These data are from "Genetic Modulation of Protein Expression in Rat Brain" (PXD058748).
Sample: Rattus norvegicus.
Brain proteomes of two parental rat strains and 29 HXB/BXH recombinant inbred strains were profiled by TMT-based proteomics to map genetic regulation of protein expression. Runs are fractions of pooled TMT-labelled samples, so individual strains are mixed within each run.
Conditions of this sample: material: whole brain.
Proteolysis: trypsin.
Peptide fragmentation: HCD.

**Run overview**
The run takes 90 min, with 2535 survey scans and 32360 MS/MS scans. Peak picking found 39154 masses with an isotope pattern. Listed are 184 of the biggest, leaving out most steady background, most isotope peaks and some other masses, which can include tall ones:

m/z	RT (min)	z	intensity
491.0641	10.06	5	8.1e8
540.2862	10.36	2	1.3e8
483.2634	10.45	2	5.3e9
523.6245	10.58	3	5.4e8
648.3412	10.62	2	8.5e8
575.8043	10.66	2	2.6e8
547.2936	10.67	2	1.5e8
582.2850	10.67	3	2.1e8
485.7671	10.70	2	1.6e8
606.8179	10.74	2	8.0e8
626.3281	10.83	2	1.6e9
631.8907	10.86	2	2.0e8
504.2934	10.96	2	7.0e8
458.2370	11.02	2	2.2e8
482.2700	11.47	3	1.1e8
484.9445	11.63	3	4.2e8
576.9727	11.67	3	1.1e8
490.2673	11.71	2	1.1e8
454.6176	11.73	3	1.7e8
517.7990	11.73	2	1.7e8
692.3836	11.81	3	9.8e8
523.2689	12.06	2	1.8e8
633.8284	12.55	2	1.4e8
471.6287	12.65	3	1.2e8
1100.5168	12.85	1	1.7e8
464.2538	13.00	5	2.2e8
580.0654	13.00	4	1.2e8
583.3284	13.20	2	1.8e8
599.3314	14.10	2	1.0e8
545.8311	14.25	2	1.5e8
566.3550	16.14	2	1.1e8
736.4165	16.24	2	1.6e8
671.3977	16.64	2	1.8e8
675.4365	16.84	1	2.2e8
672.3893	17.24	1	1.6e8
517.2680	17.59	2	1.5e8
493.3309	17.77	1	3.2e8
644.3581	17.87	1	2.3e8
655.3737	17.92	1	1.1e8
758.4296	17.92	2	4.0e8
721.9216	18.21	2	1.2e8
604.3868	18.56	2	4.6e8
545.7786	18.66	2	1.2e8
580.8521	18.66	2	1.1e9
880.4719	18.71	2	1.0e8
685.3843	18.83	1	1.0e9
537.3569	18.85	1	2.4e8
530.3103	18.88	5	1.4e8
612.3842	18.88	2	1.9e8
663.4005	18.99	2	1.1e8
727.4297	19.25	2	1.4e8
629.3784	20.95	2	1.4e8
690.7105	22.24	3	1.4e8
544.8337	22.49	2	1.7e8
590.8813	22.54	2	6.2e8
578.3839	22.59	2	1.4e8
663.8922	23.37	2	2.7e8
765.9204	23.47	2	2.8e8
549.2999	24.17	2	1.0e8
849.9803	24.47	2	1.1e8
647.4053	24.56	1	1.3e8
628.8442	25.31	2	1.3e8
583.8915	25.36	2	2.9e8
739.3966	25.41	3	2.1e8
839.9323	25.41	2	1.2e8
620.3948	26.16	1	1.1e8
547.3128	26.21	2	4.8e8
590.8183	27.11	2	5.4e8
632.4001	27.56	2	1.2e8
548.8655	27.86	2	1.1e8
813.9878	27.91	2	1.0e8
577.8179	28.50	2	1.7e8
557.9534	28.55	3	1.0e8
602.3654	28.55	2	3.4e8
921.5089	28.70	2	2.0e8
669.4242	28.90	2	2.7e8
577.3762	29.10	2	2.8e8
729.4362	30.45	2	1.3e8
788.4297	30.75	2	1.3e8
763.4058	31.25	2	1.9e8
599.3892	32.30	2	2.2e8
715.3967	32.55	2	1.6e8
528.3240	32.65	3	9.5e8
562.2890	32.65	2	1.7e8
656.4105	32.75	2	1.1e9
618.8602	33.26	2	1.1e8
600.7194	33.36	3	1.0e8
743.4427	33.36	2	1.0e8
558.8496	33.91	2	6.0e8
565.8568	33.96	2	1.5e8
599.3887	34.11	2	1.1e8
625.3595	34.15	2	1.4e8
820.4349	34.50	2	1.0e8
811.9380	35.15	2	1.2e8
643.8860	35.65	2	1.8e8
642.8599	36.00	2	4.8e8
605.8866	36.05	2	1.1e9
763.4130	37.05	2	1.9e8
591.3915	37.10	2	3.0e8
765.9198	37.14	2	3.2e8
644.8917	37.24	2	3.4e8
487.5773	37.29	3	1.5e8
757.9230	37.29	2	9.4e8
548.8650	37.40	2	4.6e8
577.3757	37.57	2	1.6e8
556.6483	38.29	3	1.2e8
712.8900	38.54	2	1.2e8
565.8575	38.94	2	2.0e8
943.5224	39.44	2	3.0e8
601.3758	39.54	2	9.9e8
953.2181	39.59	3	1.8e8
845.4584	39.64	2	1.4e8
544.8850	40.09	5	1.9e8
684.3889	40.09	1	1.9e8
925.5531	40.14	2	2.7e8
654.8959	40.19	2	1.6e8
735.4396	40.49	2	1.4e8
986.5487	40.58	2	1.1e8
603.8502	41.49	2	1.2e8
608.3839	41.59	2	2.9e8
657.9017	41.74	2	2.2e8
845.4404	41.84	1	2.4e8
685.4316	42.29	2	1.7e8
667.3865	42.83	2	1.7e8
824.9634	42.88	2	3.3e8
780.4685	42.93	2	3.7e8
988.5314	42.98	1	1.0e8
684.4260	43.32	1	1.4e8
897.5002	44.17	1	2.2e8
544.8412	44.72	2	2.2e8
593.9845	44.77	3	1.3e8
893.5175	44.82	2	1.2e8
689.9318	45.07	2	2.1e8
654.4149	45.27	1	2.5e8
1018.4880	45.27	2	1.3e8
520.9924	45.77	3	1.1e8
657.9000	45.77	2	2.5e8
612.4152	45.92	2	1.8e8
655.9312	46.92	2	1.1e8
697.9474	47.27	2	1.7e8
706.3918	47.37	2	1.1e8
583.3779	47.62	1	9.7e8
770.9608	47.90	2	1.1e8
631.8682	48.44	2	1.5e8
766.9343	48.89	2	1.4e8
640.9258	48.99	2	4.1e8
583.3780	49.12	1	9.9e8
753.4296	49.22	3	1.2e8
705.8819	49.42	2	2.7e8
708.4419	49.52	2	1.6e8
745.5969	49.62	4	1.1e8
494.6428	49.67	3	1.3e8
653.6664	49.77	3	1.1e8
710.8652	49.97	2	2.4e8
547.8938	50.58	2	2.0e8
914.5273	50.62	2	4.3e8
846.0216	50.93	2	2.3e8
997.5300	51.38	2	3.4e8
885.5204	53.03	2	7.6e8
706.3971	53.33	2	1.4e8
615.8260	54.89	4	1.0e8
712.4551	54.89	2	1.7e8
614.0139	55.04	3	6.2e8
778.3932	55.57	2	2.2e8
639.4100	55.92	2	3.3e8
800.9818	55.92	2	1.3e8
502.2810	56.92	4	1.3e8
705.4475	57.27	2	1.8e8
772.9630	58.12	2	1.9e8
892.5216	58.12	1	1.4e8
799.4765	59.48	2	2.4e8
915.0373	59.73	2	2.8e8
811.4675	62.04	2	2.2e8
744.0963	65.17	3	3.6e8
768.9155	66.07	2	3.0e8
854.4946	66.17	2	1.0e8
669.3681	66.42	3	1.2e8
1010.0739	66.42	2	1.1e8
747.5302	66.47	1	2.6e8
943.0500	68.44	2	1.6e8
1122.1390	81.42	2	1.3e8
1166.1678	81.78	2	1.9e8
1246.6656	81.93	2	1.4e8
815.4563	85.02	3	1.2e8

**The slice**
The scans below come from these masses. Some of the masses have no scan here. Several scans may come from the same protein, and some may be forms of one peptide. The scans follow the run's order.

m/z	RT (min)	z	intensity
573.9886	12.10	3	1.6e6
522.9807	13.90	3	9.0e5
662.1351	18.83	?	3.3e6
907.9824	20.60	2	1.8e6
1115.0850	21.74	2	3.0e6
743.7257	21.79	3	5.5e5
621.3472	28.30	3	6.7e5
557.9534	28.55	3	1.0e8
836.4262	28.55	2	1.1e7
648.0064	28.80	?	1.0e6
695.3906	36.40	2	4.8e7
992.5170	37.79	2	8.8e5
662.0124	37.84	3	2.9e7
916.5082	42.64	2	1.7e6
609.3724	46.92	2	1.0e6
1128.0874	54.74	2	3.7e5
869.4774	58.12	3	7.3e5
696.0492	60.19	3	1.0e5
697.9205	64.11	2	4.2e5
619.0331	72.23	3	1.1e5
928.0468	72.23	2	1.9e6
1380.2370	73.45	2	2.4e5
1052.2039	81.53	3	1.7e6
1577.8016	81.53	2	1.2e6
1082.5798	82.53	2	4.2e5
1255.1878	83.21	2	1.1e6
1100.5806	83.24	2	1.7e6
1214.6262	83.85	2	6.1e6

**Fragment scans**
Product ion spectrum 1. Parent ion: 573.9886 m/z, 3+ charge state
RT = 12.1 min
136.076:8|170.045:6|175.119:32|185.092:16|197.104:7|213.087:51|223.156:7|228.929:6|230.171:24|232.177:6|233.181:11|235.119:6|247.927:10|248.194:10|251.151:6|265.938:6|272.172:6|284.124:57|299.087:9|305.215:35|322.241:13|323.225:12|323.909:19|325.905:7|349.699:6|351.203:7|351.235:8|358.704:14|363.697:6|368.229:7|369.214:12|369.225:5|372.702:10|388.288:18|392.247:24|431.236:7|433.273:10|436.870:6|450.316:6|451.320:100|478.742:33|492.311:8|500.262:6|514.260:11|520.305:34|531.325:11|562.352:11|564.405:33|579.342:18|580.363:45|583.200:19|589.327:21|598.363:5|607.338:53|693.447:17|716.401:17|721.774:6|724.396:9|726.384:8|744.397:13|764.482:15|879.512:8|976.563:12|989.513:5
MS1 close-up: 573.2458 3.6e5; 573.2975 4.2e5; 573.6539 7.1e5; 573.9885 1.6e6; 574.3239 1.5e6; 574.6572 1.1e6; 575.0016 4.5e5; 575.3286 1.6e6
Rank 1: (+304.21)-SQSHPDAIEK(+304.21) - firm, 99%
From: Stonin-2 (Ston2, D4AB66)
Matched peaks: 185.092 (internal PD-28), 213.087 (internal PD), 235.119 (internal HP), 284.124 (internal PDA), 305.215 (whole tag), 363.697 (b4-18^2), 372.702 (b4^2), 392.247 (b1), 451.320 (y1), 478.742 (b6^2), 492.311 (a2), 514.260 (b7^2), 520.305 (b2), 562.352 (y2-18), 579.342 (a3), 580.363 (y2), 589.327 (b3-18), 607.338 (b3), 693.447 (y3), 716.401 (a4), 726.384 (b4-18), 744.397 (b4), 764.482 (y4), 879.512 (y5), 976.563 (y6)

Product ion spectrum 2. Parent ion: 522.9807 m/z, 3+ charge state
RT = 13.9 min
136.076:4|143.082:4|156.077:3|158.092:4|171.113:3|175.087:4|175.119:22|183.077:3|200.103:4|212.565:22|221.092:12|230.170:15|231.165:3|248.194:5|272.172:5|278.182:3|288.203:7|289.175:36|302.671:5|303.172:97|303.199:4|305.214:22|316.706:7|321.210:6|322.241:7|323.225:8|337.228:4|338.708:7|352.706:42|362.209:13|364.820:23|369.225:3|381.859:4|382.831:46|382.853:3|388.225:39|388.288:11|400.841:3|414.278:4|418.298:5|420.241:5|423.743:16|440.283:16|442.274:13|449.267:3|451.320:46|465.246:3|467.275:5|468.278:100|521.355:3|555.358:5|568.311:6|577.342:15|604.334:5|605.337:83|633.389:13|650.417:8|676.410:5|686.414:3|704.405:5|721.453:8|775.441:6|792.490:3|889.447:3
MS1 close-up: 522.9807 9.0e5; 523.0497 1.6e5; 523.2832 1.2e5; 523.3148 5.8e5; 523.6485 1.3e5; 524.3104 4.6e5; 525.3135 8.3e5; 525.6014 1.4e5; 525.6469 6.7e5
Rank 1: (+304.21)-YHVAAAQAK(+304.21) - firm, 99%
From: Coiled-coil and C2 domain-containing protein 1A (Cc2d1a, Q66HA5)
Matched peaks: 136.076 (immonium Y), 143.082 (internal AA), 171.113 (internal VA), 200.103 (internal AQ), 303.172 (b2^2), 305.214 (whole tag), 352.706 (b3^2), 388.225 (b4^2), 423.743 (b5^2), 440.283 (a1), 451.320 (y1), 468.278 (b1), 577.342 (a2), 605.337 (b2), 633.389 (y3-17), 650.417 (y3), 676.410 (a3), 704.405 (b3), 721.453 (y4), 775.441 (b4), 792.490 (y5)

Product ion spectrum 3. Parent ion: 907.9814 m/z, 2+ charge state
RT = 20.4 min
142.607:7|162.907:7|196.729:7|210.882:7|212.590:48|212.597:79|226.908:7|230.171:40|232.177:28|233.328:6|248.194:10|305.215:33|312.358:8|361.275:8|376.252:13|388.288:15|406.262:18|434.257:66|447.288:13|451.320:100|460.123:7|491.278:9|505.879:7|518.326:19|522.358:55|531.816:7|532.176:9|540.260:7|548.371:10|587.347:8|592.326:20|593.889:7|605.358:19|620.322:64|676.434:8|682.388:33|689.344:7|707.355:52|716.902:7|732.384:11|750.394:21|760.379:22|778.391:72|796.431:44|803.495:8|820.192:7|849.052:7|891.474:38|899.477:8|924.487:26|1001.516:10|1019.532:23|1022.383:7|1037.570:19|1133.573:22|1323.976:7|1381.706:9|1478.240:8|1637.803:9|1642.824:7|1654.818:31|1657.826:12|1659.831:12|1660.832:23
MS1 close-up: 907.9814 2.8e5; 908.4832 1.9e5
Rank 1: (+304.21)-EGESALQNC(+57.02)AK(+304.21) - firm, 99%
From: NADH dehydrogenase [ubiquinone] 1 beta subcomplex subunit 10 (Ndufb10, A6HCX0)
Matched peaks: 305.215 (whole tag), 406.262 (a1), 434.257 (b1), 451.320 (y1), 491.278 (b2), 522.358 (y2), 592.326 (a3), 620.322 (b3), 682.388 (y3), 689.344 (b4-18), 707.355 (b4), 750.394 (a5), 760.379 (b5-18), 778.391 (b5), 796.431 (y4), 891.474 (b6), 899.477 (prec-17^2), 924.487 (y5), 1001.516 (b7-18), 1019.532 (b7), 1037.570 (y6), 1133.573 (b8), 1381.706 (y10)

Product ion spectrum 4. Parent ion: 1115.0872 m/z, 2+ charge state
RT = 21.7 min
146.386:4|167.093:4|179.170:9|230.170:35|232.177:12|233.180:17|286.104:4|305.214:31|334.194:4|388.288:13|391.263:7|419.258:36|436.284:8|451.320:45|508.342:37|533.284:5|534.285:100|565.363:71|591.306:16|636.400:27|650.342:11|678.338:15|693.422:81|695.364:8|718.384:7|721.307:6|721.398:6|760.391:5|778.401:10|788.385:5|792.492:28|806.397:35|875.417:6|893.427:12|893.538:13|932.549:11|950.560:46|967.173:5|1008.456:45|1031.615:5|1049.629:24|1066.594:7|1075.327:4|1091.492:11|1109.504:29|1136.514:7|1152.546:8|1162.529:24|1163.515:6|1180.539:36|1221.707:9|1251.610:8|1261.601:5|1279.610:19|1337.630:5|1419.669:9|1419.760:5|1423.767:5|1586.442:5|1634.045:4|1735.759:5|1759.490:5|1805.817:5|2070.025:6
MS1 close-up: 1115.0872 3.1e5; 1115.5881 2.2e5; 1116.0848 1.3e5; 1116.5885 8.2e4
Rank 1: (+304.21)-NDGSQSDTAVGTVGAGGK(+304.21) - firm, 99%
From: Regulating synaptic membrane exocytosis protein 1 (Rims1, Q9JIR4)
Matched peaks: 305.214 (whole tag), 391.263 (a1), 419.258 (b1), 451.320 (y1), 508.342 (y2), 534.285 (b2), 565.363 (y3), 591.306 (b3), 636.400 (y4), 650.342 (a4), 678.338 (b4), 693.422 (y5), 778.401 (a5), 788.385 (b5-18), 792.492 (y6), 806.397 (b5), 875.417 (b6-18), 893.427 (b6), 893.538 (y7), 932.549 (y8-18), 950.560 (y8), 1008.456 (b7), 1031.615 (y9-18), 1049.629 (y9), 1091.492 (b8-18), 1109.504 (b8), 1152.546 (a9), 1162.529 (b9-18), 1163.515 (b9-17), 1180.539 (b9), 1221.707 (y11), 1251.610 (a10), 1261.601 (b10-18), 1279.610 (b10), 1419.669 (b12-18), 1423.767 (y13)

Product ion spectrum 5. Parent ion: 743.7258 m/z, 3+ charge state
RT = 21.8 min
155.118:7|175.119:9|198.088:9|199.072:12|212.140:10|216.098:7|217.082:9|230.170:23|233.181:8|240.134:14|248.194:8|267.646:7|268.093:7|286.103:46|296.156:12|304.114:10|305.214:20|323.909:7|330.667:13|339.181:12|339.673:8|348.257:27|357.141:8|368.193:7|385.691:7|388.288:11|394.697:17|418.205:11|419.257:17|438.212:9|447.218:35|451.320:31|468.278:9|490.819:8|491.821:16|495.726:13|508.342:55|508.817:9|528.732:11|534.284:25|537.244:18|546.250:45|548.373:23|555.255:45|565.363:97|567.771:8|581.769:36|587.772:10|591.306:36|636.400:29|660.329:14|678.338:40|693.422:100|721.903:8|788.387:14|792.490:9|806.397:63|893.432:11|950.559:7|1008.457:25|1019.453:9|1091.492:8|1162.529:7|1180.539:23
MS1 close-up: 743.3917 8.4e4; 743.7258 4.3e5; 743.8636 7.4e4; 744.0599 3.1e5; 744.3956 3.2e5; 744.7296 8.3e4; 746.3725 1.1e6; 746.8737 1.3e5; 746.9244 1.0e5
The same neutral mass as scan 4, at another charge and at about the same time. Recurring here: scan 4's b9, y1, y2, y3, y4, y5, y6 and y8.
Rank 1: (+304.21)-NDGSQSDTAVGTVGAGGK(+304.21) - firm, 99%
From: Regulating synaptic membrane exocytosis protein 1 (Rims1, Q9JIR4)
Matched peaks: 198.088 (internal SQ-18), 199.072 (internal DT-18), 216.098 (internal SQ), 217.082 (internal DT), 286.103 (internal SDT-18), 304.114 (internal SDT), 305.214 (whole tag), 419.257 (b1), 451.320 (y1), 508.342 (y2), 534.284 (b2), 565.363 (y3), 591.306 (b3), 636.400 (y4), 660.329 (b4-18), 678.338 (b4), 693.422 (y5), 788.387 (b5-18), 792.490 (y6), 806.397 (b5), 893.432 (b6), 950.559 (y8), 1008.457 (b7), 1091.492 (b8-18), 1162.529 (b9-18), 1180.539 (b9)

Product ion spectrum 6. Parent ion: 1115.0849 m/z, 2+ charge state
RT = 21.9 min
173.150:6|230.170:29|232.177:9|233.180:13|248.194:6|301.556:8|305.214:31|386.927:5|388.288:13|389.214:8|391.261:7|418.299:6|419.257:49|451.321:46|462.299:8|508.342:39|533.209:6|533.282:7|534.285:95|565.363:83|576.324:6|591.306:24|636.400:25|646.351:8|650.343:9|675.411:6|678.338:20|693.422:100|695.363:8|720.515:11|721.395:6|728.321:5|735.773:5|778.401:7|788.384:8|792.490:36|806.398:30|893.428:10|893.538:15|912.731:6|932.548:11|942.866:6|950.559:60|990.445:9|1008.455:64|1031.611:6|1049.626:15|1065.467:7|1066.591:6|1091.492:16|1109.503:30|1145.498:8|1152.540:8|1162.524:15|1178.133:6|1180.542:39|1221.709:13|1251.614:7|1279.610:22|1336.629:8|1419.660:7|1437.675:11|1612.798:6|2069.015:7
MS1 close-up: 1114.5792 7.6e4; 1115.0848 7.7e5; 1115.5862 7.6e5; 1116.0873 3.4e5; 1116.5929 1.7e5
Same neutral mass as scan 5, in a different charge state and at about the same time. Shared peaks include that scan's b9, y1, y2, y3, y4, y5, y6 and y8.
Rank 1: (+304.21)-NDGSQSDTAVGTVGAGGK(+304.21) - firm, 99%
From: Regulating synaptic membrane exocytosis protein 1 (Rims1, Q9JIR4)
Matched peaks: 305.214 (whole tag), 391.261 (a1), 419.257 (b1), 451.321 (y1), 508.342 (y2), 534.285 (b2), 565.363 (y3), 591.306 (b3), 636.400 (y4), 650.343 (a4), 678.338 (b4), 693.422 (y5), 778.401 (a5), 788.384 (b5-18), 792.490 (y6), 806.398 (b5), 893.428 (b6), 893.538 (y7), 932.548 (y8-18), 950.559 (y8), 990.445 (b7-18), 1008.455 (b7), 1031.611 (y9-18), 1049.626 (y9), 1091.492 (b8-18), 1109.503 (b8), 1152.540 (a9), 1162.524 (b9-18), 1180.542 (b9), 1221.709 (y11), 1251.614 (a10), 1279.610 (b10), 1336.629 (b11), 1419.660 (b12-18), 1437.675 (b12)

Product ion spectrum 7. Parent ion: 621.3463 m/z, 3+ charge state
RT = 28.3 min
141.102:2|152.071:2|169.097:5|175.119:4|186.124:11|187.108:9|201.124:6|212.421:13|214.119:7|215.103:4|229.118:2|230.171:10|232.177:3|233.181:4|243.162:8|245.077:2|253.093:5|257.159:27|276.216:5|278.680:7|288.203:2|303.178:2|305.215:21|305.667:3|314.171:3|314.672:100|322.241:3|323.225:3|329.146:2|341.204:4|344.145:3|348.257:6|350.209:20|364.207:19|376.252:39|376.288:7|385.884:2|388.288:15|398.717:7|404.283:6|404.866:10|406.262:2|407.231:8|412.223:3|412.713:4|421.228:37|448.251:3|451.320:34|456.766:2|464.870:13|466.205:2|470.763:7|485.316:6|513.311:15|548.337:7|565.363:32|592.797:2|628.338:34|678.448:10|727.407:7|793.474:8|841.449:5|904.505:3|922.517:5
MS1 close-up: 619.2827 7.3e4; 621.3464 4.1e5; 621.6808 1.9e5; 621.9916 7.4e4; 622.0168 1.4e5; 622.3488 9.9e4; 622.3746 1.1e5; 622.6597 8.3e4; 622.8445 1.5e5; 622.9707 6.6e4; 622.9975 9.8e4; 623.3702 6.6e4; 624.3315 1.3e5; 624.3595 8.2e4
Rank 1: (+304.21)-AHDVNVEDLNK(+304.21) - firm, 99%
From: Uveal autoantigen with coiled-coil domains and ankyrin repeats (Uaca, A6J551)
Matched peaks: 186.124 (internal VN-28), 187.108 (internal DV-28), 201.124 (internal VE-28), 214.119 (internal VN), 215.103 (internal DV), 229.118 (internal VE), 245.077 (internal ED), 253.093 (internal HD), 257.159 (b2^2), 305.215 (whole tag), 305.667 (b3-18^2), 314.672 (b3^2), 329.146 (internal DVN), 344.145 (internal VED), 348.257 (a1), 364.207 (b4^2), 376.252 (b1), 412.223 (b5-18^2), 412.713 (b5-17^2), 421.228 (b5^2), 451.320 (y1), 466.205 (internal HDVN), 470.763 (b6^2), 485.316 (a2), 513.311 (b2), 548.337 (y2-17), 565.363 (y2), 592.797 (b8^2), 628.338 (b3), 678.448 (y3), 727.407 (b4), 793.474 (y4), 841.449 (b5), 904.505 (y5-18), 922.517 (y5)

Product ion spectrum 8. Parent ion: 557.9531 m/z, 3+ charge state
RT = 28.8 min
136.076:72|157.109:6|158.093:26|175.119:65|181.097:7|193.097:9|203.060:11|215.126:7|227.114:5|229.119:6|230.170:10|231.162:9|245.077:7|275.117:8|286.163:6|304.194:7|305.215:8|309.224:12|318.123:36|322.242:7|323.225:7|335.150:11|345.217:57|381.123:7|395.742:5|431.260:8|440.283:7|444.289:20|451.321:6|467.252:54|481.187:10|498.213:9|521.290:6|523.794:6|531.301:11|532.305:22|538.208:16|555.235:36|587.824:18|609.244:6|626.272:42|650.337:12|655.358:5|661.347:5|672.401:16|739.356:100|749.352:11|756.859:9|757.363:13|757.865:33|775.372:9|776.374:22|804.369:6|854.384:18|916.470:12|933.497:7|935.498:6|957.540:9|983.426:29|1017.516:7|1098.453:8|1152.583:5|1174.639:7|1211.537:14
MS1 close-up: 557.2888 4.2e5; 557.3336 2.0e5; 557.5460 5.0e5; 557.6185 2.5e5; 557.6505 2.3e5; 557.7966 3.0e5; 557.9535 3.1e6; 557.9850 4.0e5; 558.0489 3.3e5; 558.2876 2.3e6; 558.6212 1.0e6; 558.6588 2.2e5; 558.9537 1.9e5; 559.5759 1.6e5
Rank 1: (+304.21)-RLDEDLAGYC(+57.02)R - firm, 99%
From: 2',3'-cyclic-nucleotide 3'-phosphodiesterase (Cnp, P13233)
Matched peaks: 136.076 (immonium Y), 157.109 (y1-18), 158.093 (y1-17), 175.119 (y1), 229.119 (internal LD), 231.162 (b1^2), 245.077 (internal DE), 305.215 (whole tag), 318.123 (y2-17), 335.150 (y2), 345.217 (b3^2), 381.123 (internal GYC(+57.02)), 467.252 (b5^2), 481.187 (y3-17), 498.213 (y3), 523.794 (b6^2), 538.208 (y4-17), 555.235 (y4), 587.824 (b8^2), 609.244 (y5-17), 626.272 (y5), 672.401 (b3-17), 739.356 (y6), 854.384 (y7), 916.470 (b5-17), 933.497 (b5), 983.426 (y8), 1098.453 (y9), 1174.639 (b8), 1211.537 (y10)

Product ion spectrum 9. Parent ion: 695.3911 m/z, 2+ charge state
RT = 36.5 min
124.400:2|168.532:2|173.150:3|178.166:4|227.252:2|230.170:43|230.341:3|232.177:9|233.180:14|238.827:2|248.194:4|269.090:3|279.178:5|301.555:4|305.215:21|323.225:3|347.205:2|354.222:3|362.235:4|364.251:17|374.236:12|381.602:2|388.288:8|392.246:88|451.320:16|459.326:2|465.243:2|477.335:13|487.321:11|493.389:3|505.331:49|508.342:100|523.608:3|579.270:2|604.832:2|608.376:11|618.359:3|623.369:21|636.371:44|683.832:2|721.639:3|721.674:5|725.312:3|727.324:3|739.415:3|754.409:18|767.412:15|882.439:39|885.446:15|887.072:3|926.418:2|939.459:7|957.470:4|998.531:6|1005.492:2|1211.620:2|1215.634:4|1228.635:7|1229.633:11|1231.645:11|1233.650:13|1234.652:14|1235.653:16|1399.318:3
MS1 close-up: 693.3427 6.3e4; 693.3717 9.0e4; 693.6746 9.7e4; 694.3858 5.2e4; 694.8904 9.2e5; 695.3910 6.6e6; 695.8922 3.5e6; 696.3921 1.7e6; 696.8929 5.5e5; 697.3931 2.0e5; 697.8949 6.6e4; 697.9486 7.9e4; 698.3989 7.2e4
Rank 1: (+304.21)-SIMMDGK(+304.21) - firm, 99%
From: Glucose-6-phosphate isomerase (Gpi, Q6P6V0)
Matched peaks: 305.215 (whole tag), 364.251 (a1), 392.246 (b1), 451.320 (y1), 477.335 (a2), 487.321 (b2-18), 505.331 (b2), 508.342 (y2), 608.376 (a3), 618.359 (b3-18), 623.369 (y3), 636.371 (b3), 739.415 (a4), 754.409 (y4), 767.412 (b4), 882.439 (b5), 885.446 (y5), 939.459 (b6), 998.531 (y6)

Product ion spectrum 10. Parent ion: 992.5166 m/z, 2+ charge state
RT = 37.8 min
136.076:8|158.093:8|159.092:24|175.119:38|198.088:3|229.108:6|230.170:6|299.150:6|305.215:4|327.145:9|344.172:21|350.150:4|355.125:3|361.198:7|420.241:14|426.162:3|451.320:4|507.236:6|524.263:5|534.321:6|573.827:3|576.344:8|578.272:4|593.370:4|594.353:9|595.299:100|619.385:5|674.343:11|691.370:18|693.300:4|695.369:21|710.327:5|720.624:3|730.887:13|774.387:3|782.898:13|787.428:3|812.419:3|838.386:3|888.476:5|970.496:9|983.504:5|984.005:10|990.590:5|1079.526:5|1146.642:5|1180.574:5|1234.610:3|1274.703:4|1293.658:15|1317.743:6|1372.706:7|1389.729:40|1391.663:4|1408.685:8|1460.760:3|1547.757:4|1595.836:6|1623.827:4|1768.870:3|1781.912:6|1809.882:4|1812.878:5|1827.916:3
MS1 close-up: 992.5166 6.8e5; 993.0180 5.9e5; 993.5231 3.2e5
Rank 1: (+304.21)-DRDITLQQDAYWR - firm, 99%
From: Microtubule-associated protein 1A (Map1a, P34926)
Matched peaks: 136.076 (immonium Y), 158.093 (y1-17), 159.092 (immonium W), 175.119 (y1), 305.215 (whole tag), 344.172 (y2-17), 350.150 (internal YW), 361.198 (y2), 420.241 (b1), 507.236 (y3-17), 524.263 (y3), 573.827 (b7^2), 576.344 (b2), 578.272 (y4-17), 595.299 (y4), 674.343 (b3-17), 691.370 (b3), 693.300 (y5-17), 695.369 (b9^2), 710.327 (y5), 730.887 (b10^2), 774.387 (y12-17^2), 782.898 (y12^2), 787.428 (b4-17), 812.419 (b11^2), 838.386 (y6), 888.476 (b5-17), 983.504 (prec-18^2), 984.005 (prec-17^2), 1079.526 (y8), 1146.642 (b7), 1180.574 (y9), 1274.703 (b8), 1293.658 (y10), 1372.706 (b9-17), 1389.729 (b9), 1391.663 (y11-17), 1408.685 (y11), 1460.760 (b10), 1547.757 (y12-17), 1595.836 (a11), 1623.827 (b11)

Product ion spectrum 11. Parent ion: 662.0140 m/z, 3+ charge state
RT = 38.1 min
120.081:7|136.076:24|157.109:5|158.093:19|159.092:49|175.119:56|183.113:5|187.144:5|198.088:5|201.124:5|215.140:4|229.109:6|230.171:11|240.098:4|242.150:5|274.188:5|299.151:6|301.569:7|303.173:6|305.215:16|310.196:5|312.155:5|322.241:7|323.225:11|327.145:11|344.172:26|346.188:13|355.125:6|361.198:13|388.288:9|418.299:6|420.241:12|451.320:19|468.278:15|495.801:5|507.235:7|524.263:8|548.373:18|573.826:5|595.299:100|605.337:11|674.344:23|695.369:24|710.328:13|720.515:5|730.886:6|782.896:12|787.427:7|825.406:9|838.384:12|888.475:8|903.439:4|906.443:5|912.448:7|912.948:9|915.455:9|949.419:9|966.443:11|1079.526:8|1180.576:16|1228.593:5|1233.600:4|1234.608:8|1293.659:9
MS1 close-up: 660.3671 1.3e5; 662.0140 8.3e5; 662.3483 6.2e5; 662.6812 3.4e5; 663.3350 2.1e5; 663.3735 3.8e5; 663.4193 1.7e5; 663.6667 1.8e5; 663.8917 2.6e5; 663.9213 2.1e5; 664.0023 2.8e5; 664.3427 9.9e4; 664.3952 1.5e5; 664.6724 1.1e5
Same neutral mass as scan 10, at another charge and at about the same time. Recurring here: scan 10's y3, y4, y5, y6, y8, y9, y10 and y12^2.
Rank 1: (+304.21)-DRDITLQQDAYWR - firm, 99%
From: Microtubule-associated protein 1A (Map1a, P34926)
Matched peaks: 136.076 (immonium Y), 157.109 (y1-18), 158.093 (y1-17), 159.092 (immonium W), 175.119 (y1), 187.144 (internal IT-28), 215.140 (internal IT), 242.150 (internal LQ), 305.215 (whole tag), 344.172 (y2-17), 346.188 (b3^2), 361.198 (y2), 420.241 (b1), 507.235 (y3-17), 524.263 (y3), 573.826 (b7^2), 595.299 (y4), 674.344 (b3-17), 695.369 (b9^2), 710.328 (y5), 730.886 (b10^2), 782.896 (y12^2), 787.427 (b4-17), 838.384 (y6), 888.475 (b5-17), 949.419 (y7-17), 966.443 (y7), 1079.526 (y8), 1180.576 (y9), 1293.659 (y10)

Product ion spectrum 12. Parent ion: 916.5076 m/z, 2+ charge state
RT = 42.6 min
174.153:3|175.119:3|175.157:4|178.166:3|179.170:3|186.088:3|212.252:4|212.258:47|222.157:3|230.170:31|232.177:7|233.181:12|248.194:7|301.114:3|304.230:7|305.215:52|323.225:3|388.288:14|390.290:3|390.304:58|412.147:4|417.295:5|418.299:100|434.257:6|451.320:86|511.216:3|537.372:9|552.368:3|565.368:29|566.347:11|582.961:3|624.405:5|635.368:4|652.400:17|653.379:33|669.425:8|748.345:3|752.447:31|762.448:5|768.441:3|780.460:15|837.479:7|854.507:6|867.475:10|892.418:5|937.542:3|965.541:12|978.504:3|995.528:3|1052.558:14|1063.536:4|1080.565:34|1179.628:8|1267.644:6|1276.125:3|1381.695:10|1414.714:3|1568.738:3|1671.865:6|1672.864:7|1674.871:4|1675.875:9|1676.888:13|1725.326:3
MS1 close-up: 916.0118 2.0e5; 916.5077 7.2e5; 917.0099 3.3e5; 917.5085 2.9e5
Rank 1: (+304.21)-LFSQGQDVSDK(+304.21) - firm, 99%
From: Afadin (Afdn, O35889)
Matched peaks: 186.088 (internal QG), 301.114 (internal GQD), 305.215 (whole tag), 390.304 (a1), 418.299 (b1), 451.320 (y1), 537.372 (a2), 565.368 (b2), 566.347 (y2), 624.405 (a3), 635.368 (y3-18), 652.400 (b3), 653.379 (y3), 752.447 (y4), 762.448 (b4-18), 780.460 (b4), 837.479 (b5), 867.475 (y5), 937.542 (a6), 965.541 (b6), 978.504 (y6-17), 995.528 (y6), 1052.558 (y7), 1063.536 (b7-17), 1080.565 (b7), 1179.628 (b8), 1267.644 (y9), 1381.695 (b10), 1414.714 (y10)

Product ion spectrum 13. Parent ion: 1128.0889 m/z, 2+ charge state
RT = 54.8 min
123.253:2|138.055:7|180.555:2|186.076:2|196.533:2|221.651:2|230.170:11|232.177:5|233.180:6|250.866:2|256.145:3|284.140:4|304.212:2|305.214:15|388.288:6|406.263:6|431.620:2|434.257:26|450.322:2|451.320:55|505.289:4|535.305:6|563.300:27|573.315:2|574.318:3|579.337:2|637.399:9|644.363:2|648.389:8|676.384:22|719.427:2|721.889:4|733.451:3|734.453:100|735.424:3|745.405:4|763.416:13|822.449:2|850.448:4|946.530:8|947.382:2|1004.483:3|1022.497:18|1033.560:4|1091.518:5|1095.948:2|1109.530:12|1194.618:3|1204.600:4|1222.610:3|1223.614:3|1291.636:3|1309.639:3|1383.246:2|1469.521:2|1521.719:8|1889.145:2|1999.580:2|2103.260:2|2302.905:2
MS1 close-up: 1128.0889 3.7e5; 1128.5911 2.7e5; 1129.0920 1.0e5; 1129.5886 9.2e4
Rank 1: (+304.21)-EELSSGDSLSPDPWK(+304.21) - firm, 99%
From: Afadin (Afdn, O35889)
Matched peaks: 256.145 (internal PW-28), 284.140 (internal PW), 305.214 (whole tag), 406.263 (a1), 434.257 (b1), 451.320 (y1), 535.305 (a2), 563.300 (b2), 637.399 (y2), 648.389 (a3), 676.384 (b3), 734.453 (y3), 735.424 (a4), 745.405 (b4-18), 763.416 (b4), 822.449 (a5), 850.448 (b5), 946.530 (y5), 1004.483 (b7-18), 1022.497 (b7), 1033.560 (y6), 1091.518 (b8-18), 1109.530 (b8), 1194.618 (a9), 1204.600 (b9-18), 1222.610 (b9), 1223.614 (b9 isotope), 1291.636 (b10-18), 1309.639 (b10), 1521.719 (b12)

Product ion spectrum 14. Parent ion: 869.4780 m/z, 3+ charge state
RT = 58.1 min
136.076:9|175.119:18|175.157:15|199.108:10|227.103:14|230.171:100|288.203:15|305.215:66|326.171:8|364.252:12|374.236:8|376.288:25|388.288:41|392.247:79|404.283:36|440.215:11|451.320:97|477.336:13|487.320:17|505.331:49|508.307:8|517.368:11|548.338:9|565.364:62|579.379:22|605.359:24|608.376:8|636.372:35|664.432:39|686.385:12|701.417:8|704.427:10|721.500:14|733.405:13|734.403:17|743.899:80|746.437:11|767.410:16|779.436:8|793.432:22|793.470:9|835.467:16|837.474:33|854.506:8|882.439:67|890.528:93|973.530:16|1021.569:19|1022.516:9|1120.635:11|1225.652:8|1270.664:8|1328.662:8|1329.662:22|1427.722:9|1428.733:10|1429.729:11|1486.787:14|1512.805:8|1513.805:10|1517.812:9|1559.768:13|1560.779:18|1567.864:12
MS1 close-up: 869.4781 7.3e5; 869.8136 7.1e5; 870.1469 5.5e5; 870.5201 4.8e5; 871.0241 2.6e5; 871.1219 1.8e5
Against scan 9, the neutral mass is about 1216.64 Da heavier. The peaks in common include scan 9's b1, b2, b3, b4, b5 and y1.
Rank 1: (+304.21)-SIMMDGK(+304.21)DVMPEVNK(+304.21) - firm, 99%
From: Glucose-6-phosphate isomerase (Gpi, Q6P6V0)
Matched peaks: 199.108 (internal PE-28), 227.103 (internal PE), 305.215 (whole tag), 326.171 (internal PEV), 364.252 (a1), 392.247 (b1), 440.215 (internal PEVN), 451.320 (y1), 477.336 (a2), 487.320 (b2-18), 505.331 (b2), 548.338 (y2-17), 565.364 (y2), 605.359 (internal DGK(+304.21)), 608.376 (a3), 636.372 (b3), 664.432 (y3), 686.385 (b7^2), 704.427 (internal GK(+304.21)DV), 743.899 (b8^2), 767.410 (b4), 793.432 (b9^2), 793.470 (y4), 882.439 (b5), 890.528 (y5), 1021.569 (y6), 1120.635 (y7), 1486.787 (b8)

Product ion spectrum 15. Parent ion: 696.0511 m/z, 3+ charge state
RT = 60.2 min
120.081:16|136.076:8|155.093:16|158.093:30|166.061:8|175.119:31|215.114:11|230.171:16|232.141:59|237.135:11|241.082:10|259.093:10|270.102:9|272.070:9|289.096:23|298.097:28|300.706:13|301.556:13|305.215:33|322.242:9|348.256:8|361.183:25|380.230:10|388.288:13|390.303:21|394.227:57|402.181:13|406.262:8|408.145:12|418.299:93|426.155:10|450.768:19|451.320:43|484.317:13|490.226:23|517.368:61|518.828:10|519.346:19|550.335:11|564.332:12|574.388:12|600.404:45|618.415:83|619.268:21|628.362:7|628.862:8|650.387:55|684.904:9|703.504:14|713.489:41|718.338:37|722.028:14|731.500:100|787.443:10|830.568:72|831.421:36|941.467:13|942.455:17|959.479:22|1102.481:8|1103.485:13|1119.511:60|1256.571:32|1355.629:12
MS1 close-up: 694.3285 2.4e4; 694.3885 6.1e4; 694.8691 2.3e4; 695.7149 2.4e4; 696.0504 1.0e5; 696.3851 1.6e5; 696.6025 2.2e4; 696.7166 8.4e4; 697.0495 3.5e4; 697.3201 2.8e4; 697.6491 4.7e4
Rank 1: (+304.21)-LVTLVHC(+57.02)QLVEEEGR - firm, 99%
From: RING-type E3 ubiquitin transferase (Rc3h1, A0A8I5ZR20)
Matched peaks: 158.093 (y1-17), 175.119 (y1), 215.114 (y2-17), 232.141 (y2), 237.135 (internal VH), 241.082 (internal EE-18), 259.093 (internal EE), 270.102 (internal HC(+57.02)-28), 289.096 (internal C(+57.02)Q), 298.097 (internal HC(+57.02)), 305.215 (whole tag), 361.183 (y3), 390.303 (a1), 402.181 (internal C(+57.02)QL), 418.299 (b1), 426.155 (internal HC(+57.02)Q), 484.317 (b6^2), 490.226 (y4), 517.368 (b2), 564.332 (b7^2), 600.404 (b3-18), 618.415 (b3), 619.268 (y5), 628.362 (b8^2), 628.862 (b8^2 isotope), 684.904 (b9^2), 703.504 (a4), 713.489 (b4-18), 718.338 (y6), 731.500 (b4), 830.568 (b5), 831.421 (y7), 941.467 (y8-18), 942.455 (y8-17), 959.479 (y8), 1102.481 (y9-17), 1119.511 (y9), 1256.571 (y10), 1355.629 (y11)

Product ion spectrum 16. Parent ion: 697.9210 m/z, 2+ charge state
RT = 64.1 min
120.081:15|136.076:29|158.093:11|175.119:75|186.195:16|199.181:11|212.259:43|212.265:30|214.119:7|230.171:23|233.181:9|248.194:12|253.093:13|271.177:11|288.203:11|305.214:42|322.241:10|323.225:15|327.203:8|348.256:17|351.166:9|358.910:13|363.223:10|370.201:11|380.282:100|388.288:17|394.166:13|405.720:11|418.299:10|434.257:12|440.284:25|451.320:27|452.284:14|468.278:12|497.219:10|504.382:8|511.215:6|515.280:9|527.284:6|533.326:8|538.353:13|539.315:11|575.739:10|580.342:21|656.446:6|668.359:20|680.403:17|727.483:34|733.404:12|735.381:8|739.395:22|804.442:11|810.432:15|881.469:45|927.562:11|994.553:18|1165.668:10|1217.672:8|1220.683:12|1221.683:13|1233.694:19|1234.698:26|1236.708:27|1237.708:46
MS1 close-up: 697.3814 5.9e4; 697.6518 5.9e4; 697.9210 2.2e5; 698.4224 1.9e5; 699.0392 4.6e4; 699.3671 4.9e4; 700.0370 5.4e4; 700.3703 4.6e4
Rank 1: (+304.21)-YAEAAALLIR - firm, 99%
From: Trafficking protein particle complex subunit 8 (Trappc8, F1M9W9)
Matched peaks: 136.076 (immonium Y), 158.093 (y1-17), 175.119 (y1), 214.119 (internal AAA), 271.177 (y2-17), 288.203 (y2), 305.214 (whole tag), 327.203 (internal AAAL), 440.284 (a1), 468.278 (b1), 539.315 (b2), 656.446 (y6), 668.359 (b3), 727.483 (y7), 739.395 (b4), 810.432 (b5), 881.469 (b6), 927.562 (y9), 994.553 (b7)

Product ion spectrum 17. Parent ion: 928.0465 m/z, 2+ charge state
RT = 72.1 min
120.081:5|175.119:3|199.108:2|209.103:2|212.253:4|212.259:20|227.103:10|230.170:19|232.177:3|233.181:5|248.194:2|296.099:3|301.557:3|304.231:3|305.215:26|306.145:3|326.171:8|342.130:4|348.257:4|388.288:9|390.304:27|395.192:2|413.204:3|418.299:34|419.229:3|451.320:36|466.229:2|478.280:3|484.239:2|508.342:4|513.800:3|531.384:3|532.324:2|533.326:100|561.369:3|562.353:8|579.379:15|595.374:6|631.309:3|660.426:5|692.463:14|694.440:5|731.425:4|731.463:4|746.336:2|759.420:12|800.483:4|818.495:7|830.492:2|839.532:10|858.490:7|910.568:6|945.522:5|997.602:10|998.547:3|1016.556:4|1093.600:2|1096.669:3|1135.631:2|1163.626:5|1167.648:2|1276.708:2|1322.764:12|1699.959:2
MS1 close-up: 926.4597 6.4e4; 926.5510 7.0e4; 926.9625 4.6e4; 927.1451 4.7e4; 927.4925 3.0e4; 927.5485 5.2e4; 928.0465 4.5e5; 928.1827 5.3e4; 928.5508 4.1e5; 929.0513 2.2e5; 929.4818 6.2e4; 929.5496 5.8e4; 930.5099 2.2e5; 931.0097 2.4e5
Rank 1: (+304.21)-IDPEVSAFLQK(+304.21) - firm, 99%
From: Phosphomannomutase (Pmm1, A6HT35)
Matched peaks: 120.081 (immonium F), 199.108 (internal PE-28), 227.103 (internal PE), 305.215 (whole tag), 306.145 (internal SAF), 326.171 (internal PEV), 342.130 (internal DPE), 390.304 (a1), 413.204 (internal PEVS), 418.299 (b1), 419.229 (internal SAFL), 451.320 (y1), 484.239 (internal PEVSA), 533.326 (b2), 561.369 (y2-18), 562.353 (y2-17), 579.379 (y2), 631.309 (internal PEVSAF), 692.463 (y3), 731.425 (a4), 759.420 (b4), 830.492 (a5), 839.532 (y4), 858.490 (b5), 910.568 (y5), 945.522 (b6), 997.602 (y6), 998.547 (b7-18), 1016.556 (b7), 1096.669 (y7), 1135.631 (a8), 1163.626 (b8), 1276.708 (b9), 1322.764 (y9)

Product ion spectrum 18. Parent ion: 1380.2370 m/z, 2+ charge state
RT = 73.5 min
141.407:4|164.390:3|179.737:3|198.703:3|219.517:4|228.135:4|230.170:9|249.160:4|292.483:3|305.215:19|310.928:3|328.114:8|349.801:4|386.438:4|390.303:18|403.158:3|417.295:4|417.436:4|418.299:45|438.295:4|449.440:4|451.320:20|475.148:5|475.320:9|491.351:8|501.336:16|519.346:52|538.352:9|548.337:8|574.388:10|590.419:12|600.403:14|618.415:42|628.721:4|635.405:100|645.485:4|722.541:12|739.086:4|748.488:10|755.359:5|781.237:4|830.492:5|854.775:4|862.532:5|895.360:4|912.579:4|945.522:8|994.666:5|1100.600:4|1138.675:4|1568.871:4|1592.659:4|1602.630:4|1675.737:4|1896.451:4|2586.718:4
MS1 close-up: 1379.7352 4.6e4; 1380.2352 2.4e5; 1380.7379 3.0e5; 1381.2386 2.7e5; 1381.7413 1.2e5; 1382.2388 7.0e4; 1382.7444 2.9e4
Rank 1: (+304.21)-LTVPDDM(+15.99)AANC(+57.02)IYLNIPSK(+304.21) - firm, 99%
From: N(G),N(G)-dimethylarginine dimethylaminohydrolase 1 (Ddah1, O08557)
Matched peaks: 228.135 (internal LN), 305.215 (whole tag), 328.114 (internal PDD), 390.303 (a1), 418.299 (b1), 451.320 (y1), 475.148 (internal PDDM(+15.99)), 491.351 (a2), 501.336 (b2-18), 519.346 (b2), 538.352 (y2), 590.419 (a3), 600.403 (b3-18), 618.415 (b3), 635.405 (y3), 748.488 (y4), 830.492 (b5), 862.532 (y5), 945.522 (b6), 1138.675 (y7)

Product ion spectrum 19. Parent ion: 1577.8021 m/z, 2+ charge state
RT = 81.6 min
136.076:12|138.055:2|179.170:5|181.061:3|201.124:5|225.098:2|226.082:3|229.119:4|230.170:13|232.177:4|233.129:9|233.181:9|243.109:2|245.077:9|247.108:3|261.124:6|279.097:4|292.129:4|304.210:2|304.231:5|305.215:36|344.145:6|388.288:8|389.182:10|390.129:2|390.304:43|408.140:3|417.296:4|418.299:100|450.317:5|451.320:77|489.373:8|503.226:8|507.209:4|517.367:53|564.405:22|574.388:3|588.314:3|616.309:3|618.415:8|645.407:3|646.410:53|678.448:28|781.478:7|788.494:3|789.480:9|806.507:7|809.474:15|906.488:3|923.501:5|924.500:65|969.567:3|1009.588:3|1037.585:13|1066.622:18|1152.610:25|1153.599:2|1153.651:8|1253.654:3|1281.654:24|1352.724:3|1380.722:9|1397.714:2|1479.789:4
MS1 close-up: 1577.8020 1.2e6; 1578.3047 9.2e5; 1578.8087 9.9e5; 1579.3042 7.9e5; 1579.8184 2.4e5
Rank 1: (+304.21)-LVEYDIDEVVYDEDSPYQNIK(+304.21) - firm, 99%
From: Spermine synthase (Sms, Q3MIE9)
Matched peaks: 136.076 (immonium Y), 201.124 (internal VE-28), 229.119 (internal VE), 233.129 (internal PY-28), 243.109 (internal QN), 245.077 (internal DE), 261.124 (internal PY), 279.097 (internal YD), 292.129 (internal YQ), 305.215 (whole tag), 344.145 (internal DID), 389.182 (internal PYQ), 390.129 (internal EYD-18), 390.304 (a1), 408.140 (internal EYD), 418.299 (b1), 451.320 (y1), 489.373 (a2), 503.226 (internal PYQN), 507.209 (internal VEYD), 517.367 (b2), 564.405 (y2), 616.309 (internal PYQNI), 618.415 (a3), 646.410 (b3), 678.448 (y3), 781.478 (a4), 788.494 (y4-18), 789.480 (y4-17), 806.507 (y4), 809.474 (b4), 906.488 (b5-18), 924.500 (b5), 969.567 (y5), 1009.588 (a6), 1037.585 (b6), 1066.622 (y6), 1152.610 (b7), 1153.651 (y7), 1253.654 (a8), 1281.654 (b8), 1352.724 (a9), 1380.722 (b9), 1397.714 (y9), 1479.789 (b10)

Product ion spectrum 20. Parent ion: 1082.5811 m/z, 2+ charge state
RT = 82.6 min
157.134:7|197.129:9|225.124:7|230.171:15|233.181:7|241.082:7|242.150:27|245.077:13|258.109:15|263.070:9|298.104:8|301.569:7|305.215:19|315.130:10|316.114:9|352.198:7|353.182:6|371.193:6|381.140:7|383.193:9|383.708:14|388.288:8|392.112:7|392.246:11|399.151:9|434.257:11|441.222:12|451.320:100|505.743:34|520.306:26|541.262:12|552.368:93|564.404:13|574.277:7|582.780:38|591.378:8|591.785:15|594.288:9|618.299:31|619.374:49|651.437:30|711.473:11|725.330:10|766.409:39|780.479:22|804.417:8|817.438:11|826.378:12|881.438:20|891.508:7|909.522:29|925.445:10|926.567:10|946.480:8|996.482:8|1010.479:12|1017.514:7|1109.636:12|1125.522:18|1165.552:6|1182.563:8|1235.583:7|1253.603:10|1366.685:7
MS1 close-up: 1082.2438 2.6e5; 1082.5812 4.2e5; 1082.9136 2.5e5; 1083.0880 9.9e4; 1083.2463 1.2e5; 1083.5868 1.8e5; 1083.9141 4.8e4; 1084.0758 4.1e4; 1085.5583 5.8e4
Rank 1: (+304.21)-EC(+57.02)MTVAEISQFLK(+304.21) - good, 90%
From: ADP-ribosylation factor-like protein 5A (Arl5a, P51646)
Matched peaks: 305.215 (whole tag), 434.257 (b1), 451.320 (y1), 564.404 (y2), 594.288 (b2), 711.473 (y3), 725.330 (b3), 826.378 (b4), 925.445 (b5), 926.567 (y5), 996.482 (b6), 1125.522 (b7)

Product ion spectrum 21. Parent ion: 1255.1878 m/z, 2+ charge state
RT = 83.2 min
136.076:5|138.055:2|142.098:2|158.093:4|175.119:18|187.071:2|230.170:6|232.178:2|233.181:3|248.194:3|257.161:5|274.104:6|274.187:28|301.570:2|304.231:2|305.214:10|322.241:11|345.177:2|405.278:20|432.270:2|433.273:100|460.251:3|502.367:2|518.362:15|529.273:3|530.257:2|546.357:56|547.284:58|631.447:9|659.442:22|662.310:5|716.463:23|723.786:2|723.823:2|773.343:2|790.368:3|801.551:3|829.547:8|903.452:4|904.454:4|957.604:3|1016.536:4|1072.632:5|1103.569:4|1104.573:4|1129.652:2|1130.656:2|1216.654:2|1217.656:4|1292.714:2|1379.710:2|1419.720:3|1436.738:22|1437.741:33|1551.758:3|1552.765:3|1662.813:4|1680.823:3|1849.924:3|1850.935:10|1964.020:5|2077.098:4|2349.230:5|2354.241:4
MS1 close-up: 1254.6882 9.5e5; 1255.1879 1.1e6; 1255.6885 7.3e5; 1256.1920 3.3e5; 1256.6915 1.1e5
Rank 1: (+304.21)-QLLM(+15.99)VPQEYTVNDSILAVR - good, 90%
From: L antigen family member 3 (Ctag2l2, M0R3X9)
Matched peaks: 136.076 (immonium Y), 158.093 (y1-17), 175.119 (y1), 257.161 (y2-17), 274.187 (y2), 305.214 (whole tag), 405.278 (a1), 433.273 (b1), 518.362 (a2), 546.357 (b2), 631.447 (a3), 659.442 (b3), 1130.656 (b7), 1379.710 (y12), 1850.935 (y16), 1964.020 (y17), 2077.098 (y18)

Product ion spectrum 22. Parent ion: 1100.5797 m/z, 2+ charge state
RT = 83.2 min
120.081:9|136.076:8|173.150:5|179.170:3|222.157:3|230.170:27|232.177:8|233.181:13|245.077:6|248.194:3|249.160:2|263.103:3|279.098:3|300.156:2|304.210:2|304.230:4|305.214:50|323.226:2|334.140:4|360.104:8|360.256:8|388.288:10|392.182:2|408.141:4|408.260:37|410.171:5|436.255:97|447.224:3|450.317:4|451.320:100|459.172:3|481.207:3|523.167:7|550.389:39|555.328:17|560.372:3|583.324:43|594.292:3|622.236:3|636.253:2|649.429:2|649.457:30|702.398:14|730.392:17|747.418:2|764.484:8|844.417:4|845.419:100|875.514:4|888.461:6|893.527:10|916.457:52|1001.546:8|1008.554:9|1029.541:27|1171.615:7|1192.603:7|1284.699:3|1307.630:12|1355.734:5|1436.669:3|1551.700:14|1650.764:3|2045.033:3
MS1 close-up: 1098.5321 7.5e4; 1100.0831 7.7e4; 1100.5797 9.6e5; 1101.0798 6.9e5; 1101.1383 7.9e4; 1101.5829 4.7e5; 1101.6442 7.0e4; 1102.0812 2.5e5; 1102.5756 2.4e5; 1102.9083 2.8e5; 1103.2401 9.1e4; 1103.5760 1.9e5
Rank 1: (+304.21)-MFFDALYDEDVVK(+304.21) - firm, 99%
From: Eukaryotic translation initiation factor 4 gamma 1 (Eif4g1, D3ZU13)
Matched peaks: 120.081 (immonium F), 136.076 (immonium Y), 245.077 (internal DE), 263.103 (internal FD), 279.098 (internal YD), 300.156 (internal DAL), 305.214 (whole tag), 334.140 (internal FDA), 360.104 (internal DED), 392.182 (internal LYD), 408.141 (internal YDE), 408.260 (a1), 410.171 (internal FFD), 436.255 (b1), 447.224 (internal FDAL), 451.320 (y1), 459.172 (internal DEDV), 481.207 (internal FFDA), 523.167 (internal YDED), 550.389 (y2), 555.328 (a2), 583.324 (b2), 649.457 (y3), 702.398 (a3), 730.392 (b3), 764.484 (y4), 845.419 (b4), 875.514 (y5-18), 888.461 (a5), 893.527 (y5), 916.457 (b5), 1001.546 (a6), 1008.554 (y6), 1029.541 (b6), 1171.615 (y7), 1192.603 (b7), 1284.699 (y8), 1307.630 (b8), 1355.734 (y9), 1436.669 (b9), 1551.700 (b10), 1650.764 (b11)

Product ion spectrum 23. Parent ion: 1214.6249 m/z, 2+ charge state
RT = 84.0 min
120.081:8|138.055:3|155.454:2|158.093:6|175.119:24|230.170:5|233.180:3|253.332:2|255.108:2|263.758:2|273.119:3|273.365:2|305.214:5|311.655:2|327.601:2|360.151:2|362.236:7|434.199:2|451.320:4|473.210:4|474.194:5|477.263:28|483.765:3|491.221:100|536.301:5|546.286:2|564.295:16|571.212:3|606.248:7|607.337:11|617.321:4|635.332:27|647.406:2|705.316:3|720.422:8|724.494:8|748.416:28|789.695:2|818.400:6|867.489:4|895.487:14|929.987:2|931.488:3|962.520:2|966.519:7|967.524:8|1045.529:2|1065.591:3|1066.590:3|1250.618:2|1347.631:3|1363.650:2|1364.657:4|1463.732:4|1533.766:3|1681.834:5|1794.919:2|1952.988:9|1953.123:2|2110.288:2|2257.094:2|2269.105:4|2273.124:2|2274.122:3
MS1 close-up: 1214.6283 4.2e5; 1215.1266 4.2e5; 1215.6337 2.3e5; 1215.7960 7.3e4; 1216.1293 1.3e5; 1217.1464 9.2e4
Rank 1: (+304.21)-GDSALFAVNGFNILVDGGSDR - firm, 99%
From: Microtubule-associated protein 1A (Map1a, P34926)
Matched peaks: 120.081 (immonium F), 158.093 (y1-17), 175.119 (y1), 273.119 (y2-17), 305.214 (whole tag), 360.151 (y3-17), 362.236 (b1), 434.199 (y4), 473.210 (y5-18), 474.194 (y5-17), 477.263 (b2), 491.221 (y5), 536.301 (a3), 546.286 (b3-18), 564.295 (b3), 606.248 (y6), 607.337 (a4), 617.321 (b4-18), 635.332 (b4), 705.316 (y7), 720.422 (a5), 748.416 (b5), 818.400 (y8), 867.489 (a6), 895.487 (b6), 931.488 (y9), 966.519 (b7), 967.524 (b7 isotope), 1045.529 (y10), 1065.591 (b8), 1066.590 (b8 isotope), 1363.650 (y13), 1533.766 (y15)

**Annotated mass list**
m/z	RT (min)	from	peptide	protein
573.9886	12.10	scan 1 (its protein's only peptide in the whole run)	(+304.21)-SQSHPDAIEK(+304.21)	Ston2 (rests on one peptide)
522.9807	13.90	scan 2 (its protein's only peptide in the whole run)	(+304.21)-YHVAAAQAK(+304.21)	Cc2d1a (rests on one peptide)
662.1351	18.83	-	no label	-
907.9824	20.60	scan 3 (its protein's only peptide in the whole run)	(+304.21)-EGESALQNC(+57.02)AK(+304.21)	Ndufb10 (rests on one peptide)
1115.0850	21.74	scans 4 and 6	(+304.21)-NDGSQSDTAVGTVGAGGK(+304.21)	Rims1
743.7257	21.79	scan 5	(+304.21)-NDGSQSDTAVGTVGAGGK(+304.21)	Rims1
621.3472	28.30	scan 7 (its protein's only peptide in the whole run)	(+304.21)-AHDVNVEDLNK(+304.21)	Uaca (rests on one peptide)
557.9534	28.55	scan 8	(+304.21)-RLDEDLAGYC(+57.02)R	Cnp
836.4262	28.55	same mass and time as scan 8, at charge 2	(+304.21)-RLDEDLAGYC(+57.02)R	Cnp
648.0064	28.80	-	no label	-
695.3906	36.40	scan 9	(+304.21)-SIMMDGK(+304.21)	Gpi
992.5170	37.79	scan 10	(+304.21)-DRDITLQQDAYWR	Map1a
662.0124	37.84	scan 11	(+304.21)-DRDITLQQDAYWR	Map1a
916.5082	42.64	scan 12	(+304.21)-LFSQGQDVSDK(+304.21)	Afdn
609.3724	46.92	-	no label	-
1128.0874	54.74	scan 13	(+304.21)-EELSSGDSLSPDPWK(+304.21)	Afdn
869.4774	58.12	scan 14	(+304.21)-SIMMDGK(+304.21)DVMPEVNK(+304.21)	Gpi
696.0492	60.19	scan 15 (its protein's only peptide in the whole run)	(+304.21)-LVTLVHC(+57.02)QLVEEEGR	Rc3h1 (rests on one peptide)
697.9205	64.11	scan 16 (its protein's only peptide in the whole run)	(+304.21)-YAEAAALLIR	Trappc8 (rests on one peptide)
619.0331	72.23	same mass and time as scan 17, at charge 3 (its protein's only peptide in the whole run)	(+304.21)-IDPEVSAFLQK(+304.21)	Pmm1 (rests on one peptide)
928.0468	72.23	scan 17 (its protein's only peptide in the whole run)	(+304.21)-IDPEVSAFLQK(+304.21)	Pmm1 (rests on one peptide)
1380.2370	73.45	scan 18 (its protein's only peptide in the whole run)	(+304.21)-LTVPDDM(+15.99)AANC(+57.02)IYLNIPSK(+304.21)	Ddah1 (rests on one peptide)
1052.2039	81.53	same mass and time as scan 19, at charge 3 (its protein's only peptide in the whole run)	(+304.21)-LVEYDIDEVVYDEDSPYQNIK(+304.21)	Sms (rests on one peptide)
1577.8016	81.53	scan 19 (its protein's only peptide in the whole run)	(+304.21)-LVEYDIDEVVYDEDSPYQNIK(+304.21)	Sms (rests on one peptide)
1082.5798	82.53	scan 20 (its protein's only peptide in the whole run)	(+304.21)-EC(+57.02)MTVAEISQFLK(+304.21)	Arl5a (rests on one peptide)
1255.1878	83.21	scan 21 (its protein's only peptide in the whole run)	(+304.21)-QLLM(+15.99)VPQEYTVNDSILAVR	Ctag2l2 (rests on one peptide)
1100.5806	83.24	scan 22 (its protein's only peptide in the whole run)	(+304.21)-MFFDALYDEDVVK(+304.21)	Eif4g1 (rests on one peptide)
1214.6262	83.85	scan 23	(+304.21)-GDSALFAVNGFNILVDGGSDR	Map1a

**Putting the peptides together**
- Scans 9 and 14: 2 peptides of Glucose-6-phosphate isomerase (Gpi, Q6P6V0). These scans cover residues 110-124 of its 558 residues.
- Scans 10, 11 and 23: 2 peptides of Microtubule-associated protein 1A (Map1a, P34926). These scans cover residues 48-68 and 1653-1665 of its 2774 residues.
- Scans 12 and 13: 2 peptides of Afadin (Afdn, O35889). These scans cover residues 1508-1522 and 1802-1812 of its 1829 residues.